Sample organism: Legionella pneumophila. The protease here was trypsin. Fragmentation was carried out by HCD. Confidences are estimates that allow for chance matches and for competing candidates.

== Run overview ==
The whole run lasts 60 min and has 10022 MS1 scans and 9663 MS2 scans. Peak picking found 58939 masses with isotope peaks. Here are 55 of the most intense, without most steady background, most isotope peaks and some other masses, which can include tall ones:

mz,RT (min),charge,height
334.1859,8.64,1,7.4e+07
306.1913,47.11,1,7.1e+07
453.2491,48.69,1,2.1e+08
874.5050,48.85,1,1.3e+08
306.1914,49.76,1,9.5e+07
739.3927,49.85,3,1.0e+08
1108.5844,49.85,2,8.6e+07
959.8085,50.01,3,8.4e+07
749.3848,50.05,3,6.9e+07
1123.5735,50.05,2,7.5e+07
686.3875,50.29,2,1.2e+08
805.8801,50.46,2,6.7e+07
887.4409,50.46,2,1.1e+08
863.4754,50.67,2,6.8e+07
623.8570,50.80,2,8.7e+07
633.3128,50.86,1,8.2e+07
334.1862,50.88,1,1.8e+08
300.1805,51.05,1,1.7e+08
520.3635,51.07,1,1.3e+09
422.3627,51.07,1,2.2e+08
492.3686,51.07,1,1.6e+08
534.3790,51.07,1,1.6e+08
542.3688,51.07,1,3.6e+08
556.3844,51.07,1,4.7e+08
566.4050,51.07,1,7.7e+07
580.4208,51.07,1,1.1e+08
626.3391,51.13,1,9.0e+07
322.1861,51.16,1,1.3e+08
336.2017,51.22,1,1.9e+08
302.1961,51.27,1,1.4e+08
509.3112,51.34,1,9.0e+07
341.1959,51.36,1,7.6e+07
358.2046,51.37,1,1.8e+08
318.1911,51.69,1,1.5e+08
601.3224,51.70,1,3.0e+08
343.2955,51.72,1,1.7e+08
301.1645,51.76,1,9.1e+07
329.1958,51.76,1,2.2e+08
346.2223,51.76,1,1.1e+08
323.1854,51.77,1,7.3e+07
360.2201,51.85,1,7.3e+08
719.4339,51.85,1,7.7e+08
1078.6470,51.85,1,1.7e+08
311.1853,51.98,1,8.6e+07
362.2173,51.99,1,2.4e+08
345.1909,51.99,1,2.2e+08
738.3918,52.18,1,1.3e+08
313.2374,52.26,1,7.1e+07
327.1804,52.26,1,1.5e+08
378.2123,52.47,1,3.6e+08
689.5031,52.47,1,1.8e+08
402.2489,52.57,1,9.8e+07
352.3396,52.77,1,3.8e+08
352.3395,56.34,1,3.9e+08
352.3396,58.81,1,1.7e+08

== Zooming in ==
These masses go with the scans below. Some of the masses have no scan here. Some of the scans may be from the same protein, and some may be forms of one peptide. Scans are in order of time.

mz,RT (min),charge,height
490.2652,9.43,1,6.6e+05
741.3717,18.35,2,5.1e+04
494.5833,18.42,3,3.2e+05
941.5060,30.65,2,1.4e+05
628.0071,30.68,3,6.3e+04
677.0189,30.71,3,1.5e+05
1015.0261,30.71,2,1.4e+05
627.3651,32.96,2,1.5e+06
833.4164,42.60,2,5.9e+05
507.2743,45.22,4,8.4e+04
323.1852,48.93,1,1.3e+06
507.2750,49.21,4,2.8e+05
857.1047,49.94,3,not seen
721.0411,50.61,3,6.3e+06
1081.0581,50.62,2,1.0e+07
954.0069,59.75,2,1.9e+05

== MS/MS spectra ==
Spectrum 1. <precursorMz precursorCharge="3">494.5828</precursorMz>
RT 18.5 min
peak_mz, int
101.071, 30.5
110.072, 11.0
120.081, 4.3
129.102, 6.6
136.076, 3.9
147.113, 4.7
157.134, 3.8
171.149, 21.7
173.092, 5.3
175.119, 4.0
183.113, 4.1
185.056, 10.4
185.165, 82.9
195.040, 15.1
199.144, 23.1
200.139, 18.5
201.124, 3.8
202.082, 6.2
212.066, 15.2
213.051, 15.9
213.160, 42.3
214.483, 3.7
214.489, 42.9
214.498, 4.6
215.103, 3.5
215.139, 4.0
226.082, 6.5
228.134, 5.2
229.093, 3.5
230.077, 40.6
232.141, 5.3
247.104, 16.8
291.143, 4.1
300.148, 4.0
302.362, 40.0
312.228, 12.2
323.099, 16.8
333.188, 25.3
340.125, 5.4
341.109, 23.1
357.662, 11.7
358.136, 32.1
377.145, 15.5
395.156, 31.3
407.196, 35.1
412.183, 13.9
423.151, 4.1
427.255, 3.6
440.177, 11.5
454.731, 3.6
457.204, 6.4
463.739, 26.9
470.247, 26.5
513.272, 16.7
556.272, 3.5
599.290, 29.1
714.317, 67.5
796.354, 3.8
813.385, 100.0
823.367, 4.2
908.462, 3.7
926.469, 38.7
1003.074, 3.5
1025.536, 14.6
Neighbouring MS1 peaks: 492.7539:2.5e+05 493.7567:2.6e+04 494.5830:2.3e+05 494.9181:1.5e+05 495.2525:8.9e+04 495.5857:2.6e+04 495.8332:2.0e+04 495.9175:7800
Fragment matches: 175.119 (y1 +R) | 232.141 (y2 +G) | 333.188 (y3 +T) | 470.247 (y4 +H) | 599.290 (y5 +E) | 300.148 (y5++) | 714.317 (y6 +D) | 357.662 (y6++) | 813.385 (y7 +V) | 407.196 (y7++) | 926.469 (y8 +I) | 463.739 (y8++) | 1025.536 (y9 +V) | 513.272 (y9++) | 230.077 (b2 +DN) | 358.136 (b3 +Q) | 457.204 (b4 +V) | 556.272 (b5 +V) | 291.143 (y5-H2O++) | 796.354 (y7-NH3) | 908.462 (y8-H2O) | 454.731 (y8-H2O++) | 212.066 (b2-H2O) | 213.051 (b2-NH3) | 340.125 (b3-H2O) | 341.109 (b3-NH3) | 440.177 (b4-NH3) | 202.082 (a2) | 171.149 (int(VV-CO)) | 185.165 (int(VI-CO)) | 199.144 (int(VV)) | 200.139 (int(QV-CO)) | 213.160 (int(VI)) | 215.103 (int(VD)) | 228.134 (int(QV)) | 312.228 (int(VVI)) | 427.255 (int(VIVD)) | 101.071 (Imm-Q) | 110.072 (Imm-H)
Potential peptides: {"DNQVVIVDEHTGR": 0.99}
Source protein: Protein translocase subunit SecA (secA, Q5ZVH7)

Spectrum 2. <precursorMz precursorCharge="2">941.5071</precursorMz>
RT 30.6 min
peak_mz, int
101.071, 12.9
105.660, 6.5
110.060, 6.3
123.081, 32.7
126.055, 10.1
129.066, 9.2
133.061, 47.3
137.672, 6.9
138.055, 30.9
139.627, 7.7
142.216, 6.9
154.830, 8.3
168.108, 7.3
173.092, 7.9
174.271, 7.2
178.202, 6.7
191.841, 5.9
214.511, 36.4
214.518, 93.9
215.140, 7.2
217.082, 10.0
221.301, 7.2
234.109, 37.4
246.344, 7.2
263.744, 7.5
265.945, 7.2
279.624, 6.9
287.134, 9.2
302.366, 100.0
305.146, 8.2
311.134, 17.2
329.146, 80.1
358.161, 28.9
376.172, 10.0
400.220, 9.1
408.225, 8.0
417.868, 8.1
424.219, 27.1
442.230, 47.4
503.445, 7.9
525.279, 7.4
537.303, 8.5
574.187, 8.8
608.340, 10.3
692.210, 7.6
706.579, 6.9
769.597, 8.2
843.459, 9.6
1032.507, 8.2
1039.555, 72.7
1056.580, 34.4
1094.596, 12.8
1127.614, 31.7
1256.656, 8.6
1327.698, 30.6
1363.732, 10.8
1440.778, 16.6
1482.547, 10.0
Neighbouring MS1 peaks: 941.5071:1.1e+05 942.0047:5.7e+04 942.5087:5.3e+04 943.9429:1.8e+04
Fragment matches: 133.061 (y1 +N) | 234.109 (y2 +T) | 305.146 (y3 +A) | 843.459 (y9) | 1056.580 (y11 +GR) | 1127.614 (y12 +A) | 1256.656 (y13 +E) | 1327.698 (y14 +A) | 1440.778 (y15 +I) | 329.146 (b3 +EAQ) | 442.230 (b4 +I) | 1039.555 (b10) | 1363.732 (b14) | 217.082 (y2-NH3) | 287.134 (y3-H2O) | 400.220 (y4-H2O) | 311.134 (b3-H2O) | 424.219 (b4-H2O) | 537.303 (b5-H2O) | 608.340 (b6-H2O) | 173.092 (a2) | 129.066 (int(AG)) | 215.140 (int(TI)) | 101.071 (Imm-Q)
Potential peptides: {"EAQIIAEAGRPGAVTIATN": 0.99}
Source protein: Protein translocase subunit SecA (secA, Q5ZVH7)

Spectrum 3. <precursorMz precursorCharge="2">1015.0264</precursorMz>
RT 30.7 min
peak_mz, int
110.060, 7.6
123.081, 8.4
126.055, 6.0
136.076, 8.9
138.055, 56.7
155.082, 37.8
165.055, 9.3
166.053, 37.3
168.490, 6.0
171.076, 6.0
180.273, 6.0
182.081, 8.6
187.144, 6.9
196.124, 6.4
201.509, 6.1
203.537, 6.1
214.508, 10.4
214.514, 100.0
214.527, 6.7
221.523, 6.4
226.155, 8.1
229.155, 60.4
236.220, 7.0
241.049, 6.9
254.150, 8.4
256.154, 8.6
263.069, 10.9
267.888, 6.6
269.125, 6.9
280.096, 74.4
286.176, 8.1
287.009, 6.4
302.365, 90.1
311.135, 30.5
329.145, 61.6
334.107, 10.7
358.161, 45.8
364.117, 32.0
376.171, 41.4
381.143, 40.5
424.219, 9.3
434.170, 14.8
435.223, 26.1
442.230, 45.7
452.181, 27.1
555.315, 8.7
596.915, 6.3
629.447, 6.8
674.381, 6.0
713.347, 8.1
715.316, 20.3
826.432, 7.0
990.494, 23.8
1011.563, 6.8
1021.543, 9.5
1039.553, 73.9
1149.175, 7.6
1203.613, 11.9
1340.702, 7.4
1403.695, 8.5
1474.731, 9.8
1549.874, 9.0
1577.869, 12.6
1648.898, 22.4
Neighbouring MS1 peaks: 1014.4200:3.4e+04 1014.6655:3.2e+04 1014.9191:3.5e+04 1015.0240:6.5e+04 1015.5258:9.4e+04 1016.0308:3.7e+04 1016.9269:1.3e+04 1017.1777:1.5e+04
Relative to scan 2, the neutral mass is about 147.04 Da heavier. The peaks in common include that scan's b3, b4 and b10. Shifted by that mass: that scan's y1 to 280.096 (y2 here), y2 to 381.143 (y3 here), y3 to 452.181 (y4 here), y9 to 990.494 (y10 here), y11 to 1203.613 (y12 here).
Fragment matches: 166.053 (y1 +M(ox)) | 280.096 (y2 +N) | 381.143 (y3 +T) | 452.181 (y4 +A) | 990.494 (y10) | 1203.613 (y12 +GR) | 1403.695 (y14 +EA) | 1474.731 (y15 +A) | 329.145 (b3 +EAQ) | 442.230 (b4 +I) | 555.315 (b5 +I) | 826.432 (b8 +AEA) | 1039.553 (b10 +GR) | 1577.869 (b16) | 1648.898 (b17 +A) | 263.069 (y2-NH3) | 364.117 (y3-NH3) | 434.170 (y4-H2O) | 311.135 (b3-H2O) | 424.219 (b4-H2O) | 1021.543 (b10-H2O) | 1011.563 (a10) | 1549.874 (a16) | 155.082 (int(PG)) | 286.176 (int(TIA))
Potential peptides: {"EAQIIAEAGRPGAVTIATNM(ox)": 0.99}
Source protein: Protein translocase subunit SecA (secA, Q5ZVH7)

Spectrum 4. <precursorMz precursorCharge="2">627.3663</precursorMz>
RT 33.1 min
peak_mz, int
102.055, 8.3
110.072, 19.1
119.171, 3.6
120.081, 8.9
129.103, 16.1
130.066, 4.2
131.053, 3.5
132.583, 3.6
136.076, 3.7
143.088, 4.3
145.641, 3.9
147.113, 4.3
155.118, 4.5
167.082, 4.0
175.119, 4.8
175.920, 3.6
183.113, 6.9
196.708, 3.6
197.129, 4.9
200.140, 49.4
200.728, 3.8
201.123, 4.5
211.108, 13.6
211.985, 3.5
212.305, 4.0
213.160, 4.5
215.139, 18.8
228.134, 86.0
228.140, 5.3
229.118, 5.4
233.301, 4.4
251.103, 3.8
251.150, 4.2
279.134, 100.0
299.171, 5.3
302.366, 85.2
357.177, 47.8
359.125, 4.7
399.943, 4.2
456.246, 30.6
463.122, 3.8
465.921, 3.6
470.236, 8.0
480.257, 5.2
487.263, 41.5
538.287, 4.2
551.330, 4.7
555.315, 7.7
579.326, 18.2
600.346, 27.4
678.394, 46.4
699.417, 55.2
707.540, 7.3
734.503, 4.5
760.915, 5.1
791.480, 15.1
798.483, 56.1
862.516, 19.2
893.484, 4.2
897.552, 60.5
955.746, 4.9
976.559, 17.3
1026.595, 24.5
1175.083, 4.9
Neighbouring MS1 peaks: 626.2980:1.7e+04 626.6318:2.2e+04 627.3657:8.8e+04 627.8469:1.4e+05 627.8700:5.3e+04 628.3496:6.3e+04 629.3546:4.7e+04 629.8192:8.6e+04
Fragment matches: 175.119 (y1 +R) | 487.263 (y4 +PTN) | 600.346 (y5 +I) | 699.417 (y6 +V) | 798.483 (y7 +V) | 897.552 (y8 +V) | 1026.595 (y9 +E) | 228.134 (b2 +NL) | 357.177 (b3 +E) | 456.246 (b4 +V) | 555.315 (b5 +V) | 470.236 (y4-NH3) | 211.108 (b2-NH3) | 538.287 (b5-NH3) | 200.140 (a2) | 201.123 (int(EV-CO)) | 213.160 (int(VI)) | 229.118 (int(EV)) | 102.055 (Imm-E)
Potential peptides: {"NLEVVVIPTNR": 0.99}
Source protein: Protein translocase subunit SecA (secA, Q5ZVH7)

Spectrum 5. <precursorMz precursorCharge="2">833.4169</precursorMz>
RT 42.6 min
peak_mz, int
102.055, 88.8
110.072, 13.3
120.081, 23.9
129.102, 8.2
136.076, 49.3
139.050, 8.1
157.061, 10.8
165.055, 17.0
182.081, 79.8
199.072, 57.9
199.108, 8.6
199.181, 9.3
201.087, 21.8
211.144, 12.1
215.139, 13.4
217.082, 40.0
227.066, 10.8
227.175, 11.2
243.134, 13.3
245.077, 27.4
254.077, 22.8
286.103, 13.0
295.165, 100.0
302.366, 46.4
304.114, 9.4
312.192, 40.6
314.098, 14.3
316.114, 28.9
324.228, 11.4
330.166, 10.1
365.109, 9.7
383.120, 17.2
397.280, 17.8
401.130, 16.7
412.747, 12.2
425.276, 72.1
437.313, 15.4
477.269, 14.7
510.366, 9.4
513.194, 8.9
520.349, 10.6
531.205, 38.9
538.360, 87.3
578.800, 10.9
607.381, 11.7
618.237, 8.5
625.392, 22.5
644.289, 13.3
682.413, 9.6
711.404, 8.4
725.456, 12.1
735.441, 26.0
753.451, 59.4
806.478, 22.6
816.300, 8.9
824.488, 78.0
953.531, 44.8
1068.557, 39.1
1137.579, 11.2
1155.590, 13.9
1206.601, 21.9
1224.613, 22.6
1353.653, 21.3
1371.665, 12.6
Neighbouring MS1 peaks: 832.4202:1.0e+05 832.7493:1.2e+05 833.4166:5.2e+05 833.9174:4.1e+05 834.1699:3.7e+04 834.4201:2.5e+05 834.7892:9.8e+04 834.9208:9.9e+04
Fragment matches: 182.081 (y1 +Y) | 295.165 (y2 +L) | 199.108 (b2 +TP) | 312.192 (b3 +L) | 425.276 (b4 +I) | 538.360 (b5 +I) | 625.392 (b6 +S) | 682.413 (b7 +G) | 753.451 (b8 +A) | 824.488 (b9 +A) | 953.531 (b10 +E) | 1068.557 (b11 +D) | 1155.590 (b12 +S) | 1371.665 (b14 +SE) | 520.349 (b5-H2O) | 607.381 (b6-H2O) | 735.441 (b8-H2O) | 806.478 (b9-H2O) | 1137.579 (b12-H2O) | 1224.613 (b13-H2O) | 1353.653 (b14-H2O) | 397.280 (a4) | 510.366 (a5) | 725.456 (a8) | 199.072 (int(SE-H2O)) | 199.181 (int(LI-CO)) | 201.087 (int(AE)) | 211.144 (int(PL)) | 215.139 (int(EL-CO)) | 217.082 (int(SE)) | 227.066 (int(ED-H2O)) | 227.175 (int(LI)) | 243.134 (int(EL)) | 245.077 (int(ED)) | 286.103 (int(SSE-H2O)) | 304.114 (int(SSE)) | 316.114 (int(AED)) | 324.228 (int(PLI)) | 330.166 (int(SEL)) | 437.313 (int(PLII)) | 102.055 (Imm-E) | 136.076 (Imm-Y)
Potential peptides: {"TPLIISGAAEDSSELY": 0.99}
Source protein: Protein translocase subunit SecA (secA, Q5ZVH7)

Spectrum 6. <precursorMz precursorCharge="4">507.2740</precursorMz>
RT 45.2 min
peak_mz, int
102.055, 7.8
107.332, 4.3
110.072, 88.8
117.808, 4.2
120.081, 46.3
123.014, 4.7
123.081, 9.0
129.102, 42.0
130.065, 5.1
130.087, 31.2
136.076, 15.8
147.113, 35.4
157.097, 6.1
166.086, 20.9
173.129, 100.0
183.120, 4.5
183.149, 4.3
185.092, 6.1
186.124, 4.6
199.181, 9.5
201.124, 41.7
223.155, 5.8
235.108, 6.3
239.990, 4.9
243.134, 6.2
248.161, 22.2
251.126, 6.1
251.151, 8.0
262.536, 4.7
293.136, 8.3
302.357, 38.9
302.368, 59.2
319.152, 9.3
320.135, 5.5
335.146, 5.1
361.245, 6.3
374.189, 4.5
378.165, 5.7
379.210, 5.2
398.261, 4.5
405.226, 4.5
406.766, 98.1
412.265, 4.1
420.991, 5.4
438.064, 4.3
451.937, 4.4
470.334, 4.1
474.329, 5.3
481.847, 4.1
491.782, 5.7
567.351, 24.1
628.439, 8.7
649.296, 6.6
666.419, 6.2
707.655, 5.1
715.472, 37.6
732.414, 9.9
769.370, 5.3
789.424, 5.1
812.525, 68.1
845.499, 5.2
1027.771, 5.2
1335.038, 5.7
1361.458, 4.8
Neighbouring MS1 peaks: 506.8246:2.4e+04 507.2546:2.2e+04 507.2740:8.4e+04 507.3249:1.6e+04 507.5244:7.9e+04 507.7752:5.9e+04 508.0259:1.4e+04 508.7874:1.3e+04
Fragment matches: 147.113 (y1 +K) | 248.161 (y2 +T) | 361.245 (y3 +L) | 474.329 (y4 +L) | 732.414 (y6 +EE) | 845.499 (y7 +I) | 491.782 (y8++ +H) | 129.102 (y1-H2O) | 130.087 (y1-NH3) | 319.152 (b3-H2O) | 320.135 (b3-NH3) | 649.296 (b6-NH3) | 379.210 (int(AGHL)) | 102.055 (Imm-E) | 110.072 (Imm-H)
Potential peptides: {"QAHLTDAGHLHIEELLTK": 0.90}
Source protein: Protein translocase subunit SecA (secA, Q5ZVH7)

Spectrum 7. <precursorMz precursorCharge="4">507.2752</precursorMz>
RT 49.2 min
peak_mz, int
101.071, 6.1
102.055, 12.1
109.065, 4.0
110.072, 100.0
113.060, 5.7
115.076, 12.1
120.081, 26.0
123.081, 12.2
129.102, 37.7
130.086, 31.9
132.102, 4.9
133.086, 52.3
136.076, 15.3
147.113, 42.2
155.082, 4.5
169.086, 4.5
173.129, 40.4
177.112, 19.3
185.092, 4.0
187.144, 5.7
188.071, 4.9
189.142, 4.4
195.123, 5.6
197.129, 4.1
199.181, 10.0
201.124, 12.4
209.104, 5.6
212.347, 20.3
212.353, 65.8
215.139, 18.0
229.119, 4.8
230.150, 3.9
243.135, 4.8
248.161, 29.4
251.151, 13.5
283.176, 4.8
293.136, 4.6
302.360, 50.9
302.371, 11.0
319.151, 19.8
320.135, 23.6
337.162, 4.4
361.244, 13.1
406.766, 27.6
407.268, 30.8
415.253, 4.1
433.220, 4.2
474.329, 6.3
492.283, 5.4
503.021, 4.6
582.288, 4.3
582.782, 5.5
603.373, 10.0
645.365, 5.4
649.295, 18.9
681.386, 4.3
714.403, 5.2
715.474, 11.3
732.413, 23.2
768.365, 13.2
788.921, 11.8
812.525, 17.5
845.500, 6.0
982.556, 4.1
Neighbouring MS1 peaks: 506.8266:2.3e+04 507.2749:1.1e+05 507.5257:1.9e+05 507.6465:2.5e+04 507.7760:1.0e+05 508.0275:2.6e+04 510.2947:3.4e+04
The same precursor as scan 6, but 4 min later. Shared peaks include that scan's y1, y2, y3, y4, y6 and y7.
Fragment matches: 147.113 (y1 +K) | 248.161 (y2 +T) | 361.244 (y3 +L) | 474.329 (y4 +L) | 603.373 (y5 +E) | 732.413 (y6 +E) | 845.500 (y7 +I) | 982.556 (y8 +H) | 645.365 (y11++ +GHL) | 788.921 (y14++ +TDA) | 337.162 (b3 +QAH) | 169.086 (b3++) | 129.102 (y1-H2O) | 130.086 (y1-NH3) | 230.150 (y2-H2O) | 714.403 (y6-H2O) | 319.151 (b3-H2O) | 320.135 (b3-NH3) | 433.220 (b4-NH3) | 649.295 (b6-NH3) | 582.288 (b11-H2O++) | 582.782 (b11-NH3++) | 768.365 (b14-NH3++) | 101.071 (a1) | 503.021 (p-NH3++++) | 102.055 (Imm-E) | 110.072 (Imm-H)
Potential peptides: {"QAHLTDAGHLHIEELLTK": 0.99}
Source protein: Protein translocase subunit SecA (secA, Q5ZVH7)

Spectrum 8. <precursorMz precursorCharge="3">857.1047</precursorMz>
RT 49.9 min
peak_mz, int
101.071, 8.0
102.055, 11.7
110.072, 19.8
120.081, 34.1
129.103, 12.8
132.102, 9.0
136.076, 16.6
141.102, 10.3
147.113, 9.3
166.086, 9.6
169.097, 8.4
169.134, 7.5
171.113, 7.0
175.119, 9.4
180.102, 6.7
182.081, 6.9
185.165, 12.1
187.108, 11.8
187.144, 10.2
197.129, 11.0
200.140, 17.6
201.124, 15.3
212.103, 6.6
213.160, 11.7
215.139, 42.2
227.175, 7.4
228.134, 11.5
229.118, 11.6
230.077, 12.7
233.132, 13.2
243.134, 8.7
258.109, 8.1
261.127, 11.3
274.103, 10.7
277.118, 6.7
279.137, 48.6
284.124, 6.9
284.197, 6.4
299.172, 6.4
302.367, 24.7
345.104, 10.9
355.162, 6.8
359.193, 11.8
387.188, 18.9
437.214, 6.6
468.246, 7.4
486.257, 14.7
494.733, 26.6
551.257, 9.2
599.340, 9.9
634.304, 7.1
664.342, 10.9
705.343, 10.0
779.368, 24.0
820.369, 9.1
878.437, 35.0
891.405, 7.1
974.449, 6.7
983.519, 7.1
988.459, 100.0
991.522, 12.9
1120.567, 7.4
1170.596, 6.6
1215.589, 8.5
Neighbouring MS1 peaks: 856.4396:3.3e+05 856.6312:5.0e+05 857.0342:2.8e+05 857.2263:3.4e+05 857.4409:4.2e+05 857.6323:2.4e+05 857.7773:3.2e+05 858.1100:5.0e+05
Fragment matches: 147.113 (y1 +K) | 634.304 (y5) | 705.343 (y6 +A) | 820.369 (y7 +D) | 891.405 (y8 +A) | 988.459 (y9 +P) | 494.733 (y9++) | 1215.589 (y11 +NL) | 274.103 (b3 +GTD) | 387.188 (b4 +I) | 486.257 (b5 +V) | 599.340 (b6 +L) | 1170.596 (b13) | 129.103 (y1-H2O) | 468.246 (b5-H2O) | 359.193 (a4) | 228.134 (int(LGG)) | 258.109 (int(AAD)) | 284.124 (int(PAD)) | 299.172 (int(LAN)) | 355.162 (int(PADA)) | 101.071 (Imm-Q) | 102.055 (Imm-E)
Potential peptides: {"GTDIVLGGSLAADLANLPADASE(me)QEK": 0.20, "GTDIVLGGSLAADLANLPADASEQE(me)K": 0.20}
Source protein: Protein translocase subunit SecA (secA, Q5ZVH7), if the peptide is right

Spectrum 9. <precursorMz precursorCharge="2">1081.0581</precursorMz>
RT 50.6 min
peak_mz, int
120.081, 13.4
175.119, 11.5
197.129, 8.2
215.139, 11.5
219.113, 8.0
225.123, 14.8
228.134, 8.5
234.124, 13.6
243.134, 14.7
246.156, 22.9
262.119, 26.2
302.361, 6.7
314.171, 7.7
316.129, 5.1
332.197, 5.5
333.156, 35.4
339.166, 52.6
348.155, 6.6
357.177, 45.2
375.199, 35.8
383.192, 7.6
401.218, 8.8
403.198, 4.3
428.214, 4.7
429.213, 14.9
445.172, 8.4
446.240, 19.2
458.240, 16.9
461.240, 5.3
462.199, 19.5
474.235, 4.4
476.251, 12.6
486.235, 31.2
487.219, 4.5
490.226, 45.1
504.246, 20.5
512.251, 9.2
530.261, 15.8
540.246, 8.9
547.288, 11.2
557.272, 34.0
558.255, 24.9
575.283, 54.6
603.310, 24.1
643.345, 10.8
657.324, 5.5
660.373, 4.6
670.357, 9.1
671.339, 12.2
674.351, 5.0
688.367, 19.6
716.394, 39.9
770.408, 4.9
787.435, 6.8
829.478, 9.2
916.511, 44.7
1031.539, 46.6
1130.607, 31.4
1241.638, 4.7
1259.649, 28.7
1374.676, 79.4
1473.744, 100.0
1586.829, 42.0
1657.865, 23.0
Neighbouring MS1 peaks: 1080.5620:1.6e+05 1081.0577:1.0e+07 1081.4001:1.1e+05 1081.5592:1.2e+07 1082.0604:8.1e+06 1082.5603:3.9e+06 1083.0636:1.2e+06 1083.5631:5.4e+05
Fragment matches: 175.119 (y1 +R) | 246.156 (y2 +A) | 375.199 (y3 +E) | 490.226 (y4 +D) | 603.310 (y5 +I) | 716.394 (y6 +L) | 829.478 (y7 +I) | 916.511 (y8 +S) | 1031.539 (y9 +D) | 1130.607 (y10 +V) | 1259.649 (y11 +E) | 1374.676 (y12 +D) | 1473.744 (y13 +V) | 1586.829 (y14 +I) | 1657.865 (y15 +A) | 243.134 (b2 +EL) | 357.177 (b3 +N) | 504.246 (b4 +F) | 575.283 (b5 +A) | 688.367 (b6 +I) | 787.435 (b7 +V) | 1241.638 (y11-H2O) | 225.123 (b2-H2O) | 339.166 (b3-H2O) | 486.235 (b4-H2O) | 487.219 (b4-NH3) | 557.272 (b5-H2O) | 558.255 (b5-NH3) | 670.357 (b6-H2O) | 671.339 (b6-NH3) | 770.408 (b7-NH3) | 215.139 (a2) | 476.251 (a4) | 547.288 (a5) | 660.373 (a6) | 219.113 (int(FA)) | 228.134 (int(LN)) | 234.124 (int(NF-CO)) | 262.119 (int(NF)) | 332.197 (int(FAI)) | 333.156 (int(NFA)) | 446.240 (int(LNFA)) | 120.081 (Imm-F)
Potential peptides: {"ELNFAIVDEVDSILIDEAR": 0.99}
Source protein: Protein translocase subunit SecA (secA, Q5ZVH7)

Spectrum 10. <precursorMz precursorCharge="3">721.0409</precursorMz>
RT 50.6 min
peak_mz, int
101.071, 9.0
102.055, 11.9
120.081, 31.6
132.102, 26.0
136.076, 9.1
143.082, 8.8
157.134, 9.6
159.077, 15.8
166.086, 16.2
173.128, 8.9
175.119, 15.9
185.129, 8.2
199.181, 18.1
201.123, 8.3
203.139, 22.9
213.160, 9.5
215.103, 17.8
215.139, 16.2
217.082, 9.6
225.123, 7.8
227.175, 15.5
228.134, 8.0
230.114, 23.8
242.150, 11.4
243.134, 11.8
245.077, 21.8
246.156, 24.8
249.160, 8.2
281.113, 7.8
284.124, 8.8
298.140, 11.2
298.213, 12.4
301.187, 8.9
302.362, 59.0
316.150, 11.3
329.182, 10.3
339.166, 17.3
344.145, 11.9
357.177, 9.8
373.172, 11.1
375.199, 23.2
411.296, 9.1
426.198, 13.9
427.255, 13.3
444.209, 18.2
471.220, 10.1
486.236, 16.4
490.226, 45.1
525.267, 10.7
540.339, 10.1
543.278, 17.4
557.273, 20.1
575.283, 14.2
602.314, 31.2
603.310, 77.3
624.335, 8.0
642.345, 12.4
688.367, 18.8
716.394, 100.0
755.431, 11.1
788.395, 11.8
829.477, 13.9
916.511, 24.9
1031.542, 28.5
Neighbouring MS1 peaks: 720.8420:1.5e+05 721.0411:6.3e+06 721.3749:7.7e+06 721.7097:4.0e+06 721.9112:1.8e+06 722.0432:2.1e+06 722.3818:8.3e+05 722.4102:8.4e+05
The same neutral mass as scan 9, in a different charge state and at about the same time. Shared peaks include scan 9's y2, y3, y4, y5, y6, y7, y8 and y9.
Fragment matches: 175.119 (y1 +R) | 246.156 (y2 +A) | 375.199 (y3 +E) | 490.226 (y4 +D) | 603.310 (y5 +I) | 716.394 (y6 +L) | 829.477 (y7 +I) | 916.511 (y8 +S) | 1031.542 (y9 +D) | 602.314 (y16+++) | 243.134 (b2 +EL) | 357.177 (b3 +N) | 575.283 (b5 +FA) | 688.367 (b6 +I) | 225.123 (b2-H2O) | 339.166 (b3-H2O) | 486.236 (b4-H2O) | 557.273 (b5-H2O) | 102.055 (a1) | 215.139 (a2) | 329.182 (a3) | 157.134 (int(AI-CO)) | 173.128 (int(SI-CO)) | 185.129 (int(AI)) | 199.181 (int(IL-CO)) | 201.123 (int(SI)) | 213.160 (int(IV)) | 215.103 (int(VD)) | 217.082 (int(DE-CO)) | 227.175 (int(IL)) | 228.134 (int(LN)) | 245.077 (int(DE)) | 298.140 (int(DSI-H2O)) | 316.150 (int(DSI)) | 344.145 (int(VDE)) | 120.081 (Imm-F)
Potential peptides: {"ELNFAIVDEVDSILIDEAR": 0.99}
Source protein: Protein translocase subunit SecA (secA, Q5ZVH7)

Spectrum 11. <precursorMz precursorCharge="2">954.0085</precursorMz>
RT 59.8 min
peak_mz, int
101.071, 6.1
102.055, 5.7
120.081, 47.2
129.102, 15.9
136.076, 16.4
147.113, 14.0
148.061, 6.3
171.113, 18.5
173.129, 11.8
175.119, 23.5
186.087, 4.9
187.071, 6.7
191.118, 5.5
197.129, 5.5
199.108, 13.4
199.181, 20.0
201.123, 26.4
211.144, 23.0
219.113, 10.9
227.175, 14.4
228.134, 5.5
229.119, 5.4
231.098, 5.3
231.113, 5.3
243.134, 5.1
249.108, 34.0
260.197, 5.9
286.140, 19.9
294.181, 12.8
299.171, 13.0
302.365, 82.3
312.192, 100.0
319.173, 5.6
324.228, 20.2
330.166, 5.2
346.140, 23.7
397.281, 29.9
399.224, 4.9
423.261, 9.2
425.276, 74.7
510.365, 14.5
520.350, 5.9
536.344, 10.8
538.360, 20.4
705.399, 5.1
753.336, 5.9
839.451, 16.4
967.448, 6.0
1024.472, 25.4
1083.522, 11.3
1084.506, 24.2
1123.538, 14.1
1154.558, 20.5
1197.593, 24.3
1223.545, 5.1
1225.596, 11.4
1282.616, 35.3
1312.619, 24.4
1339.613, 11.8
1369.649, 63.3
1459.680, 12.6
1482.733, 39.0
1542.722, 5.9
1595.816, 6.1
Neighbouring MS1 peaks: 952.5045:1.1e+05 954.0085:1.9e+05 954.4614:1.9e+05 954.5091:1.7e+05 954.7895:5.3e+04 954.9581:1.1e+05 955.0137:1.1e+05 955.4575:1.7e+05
Relative to scan 5, the neutral mass is about 241.18 Da heavier. Recurring here: that scan's b2, b3, b4 and b5. Shifted by that mass: that scan's y1 to 423.261 (y3 here), y2 to 536.344 (y4 here).
Fragment matches: 147.113 (y1 +K) | 260.197 (y2 +I) | 423.261 (y3 +Y) | 536.344 (y4 +L) | 839.451 (y7 +SSE) | 1083.522 (y9 +ED) | 1154.558 (y10 +A) | 1225.596 (y11 +A) | 1282.616 (y12 +G) | 1369.649 (y13 +S) | 1482.733 (y14 +I) | 1595.816 (y15 +I) | 199.108 (b2 +TP) | 312.192 (b3 +L) | 425.276 (b4 +I) | 538.360 (b5 +I) | 129.102 (y1-H2O) | 294.181 (b3-H2O) | 520.350 (b5-H2O) | 171.113 (a2) | 397.281 (a4) | 510.365 (a5) | 173.129 (int(IS-CO)) | 199.181 (int(LI-CO)) | 201.123 (int(IS)) | 211.144 (int(PL)) | 227.175 (int(LI)) | 243.134 (int(EL)) | 324.228 (int(PLI)) | 330.166 (int(SEL)) | 102.055 (Imm-E) | 136.076 (Imm-Y)
Potential peptides: {"TPLIISGAAEDSSELYIK": 0.99}
Source protein: Protein translocase subunit SecA (secA, Q5ZVH7)

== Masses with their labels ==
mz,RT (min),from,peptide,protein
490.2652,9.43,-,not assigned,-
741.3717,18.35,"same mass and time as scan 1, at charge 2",DNQVVIVDEHTGR,secA
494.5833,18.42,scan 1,DNQVVIVDEHTGR,secA
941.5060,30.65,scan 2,EAQIIAEAGRPGAVTIATN,secA
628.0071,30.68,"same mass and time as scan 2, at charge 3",EAQIIAEAGRPGAVTIATN,secA
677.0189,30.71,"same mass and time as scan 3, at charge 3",EAQIIAEAGRPGAVTIATNM(ox),secA
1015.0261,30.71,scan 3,EAQIIAEAGRPGAVTIATNM(ox),secA
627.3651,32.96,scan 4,NLEVVVIPTNR,secA
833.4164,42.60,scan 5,TPLIISGAAEDSSELY,secA
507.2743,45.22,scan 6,QAHLTDAGHLHIEELLTK,secA
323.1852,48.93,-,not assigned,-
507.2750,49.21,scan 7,QAHLTDAGHLHIEELLTK,secA
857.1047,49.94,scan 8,GTDIVLGGSLAADLANLPADASE(me)QEK (only a guess),"secA, if the peptide is right"
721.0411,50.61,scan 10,ELNFAIVDEVDSILIDEAR,secA
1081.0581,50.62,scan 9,ELNFAIVDEVDSILIDEAR,secA
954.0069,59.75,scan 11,TPLIISGAAEDSSELYIK,secA

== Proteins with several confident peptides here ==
- Scans 1, 2, 3, 4, 5, 6, 7, 9, 10 and 11: 8 peptides of Protein translocase subunit SecA (secA, Q5ZVH7). These scans cover residues 202-238, 266-283, 325-337, 401-411 and 482-501 of its 896 residues. Scan 8 may belong here too.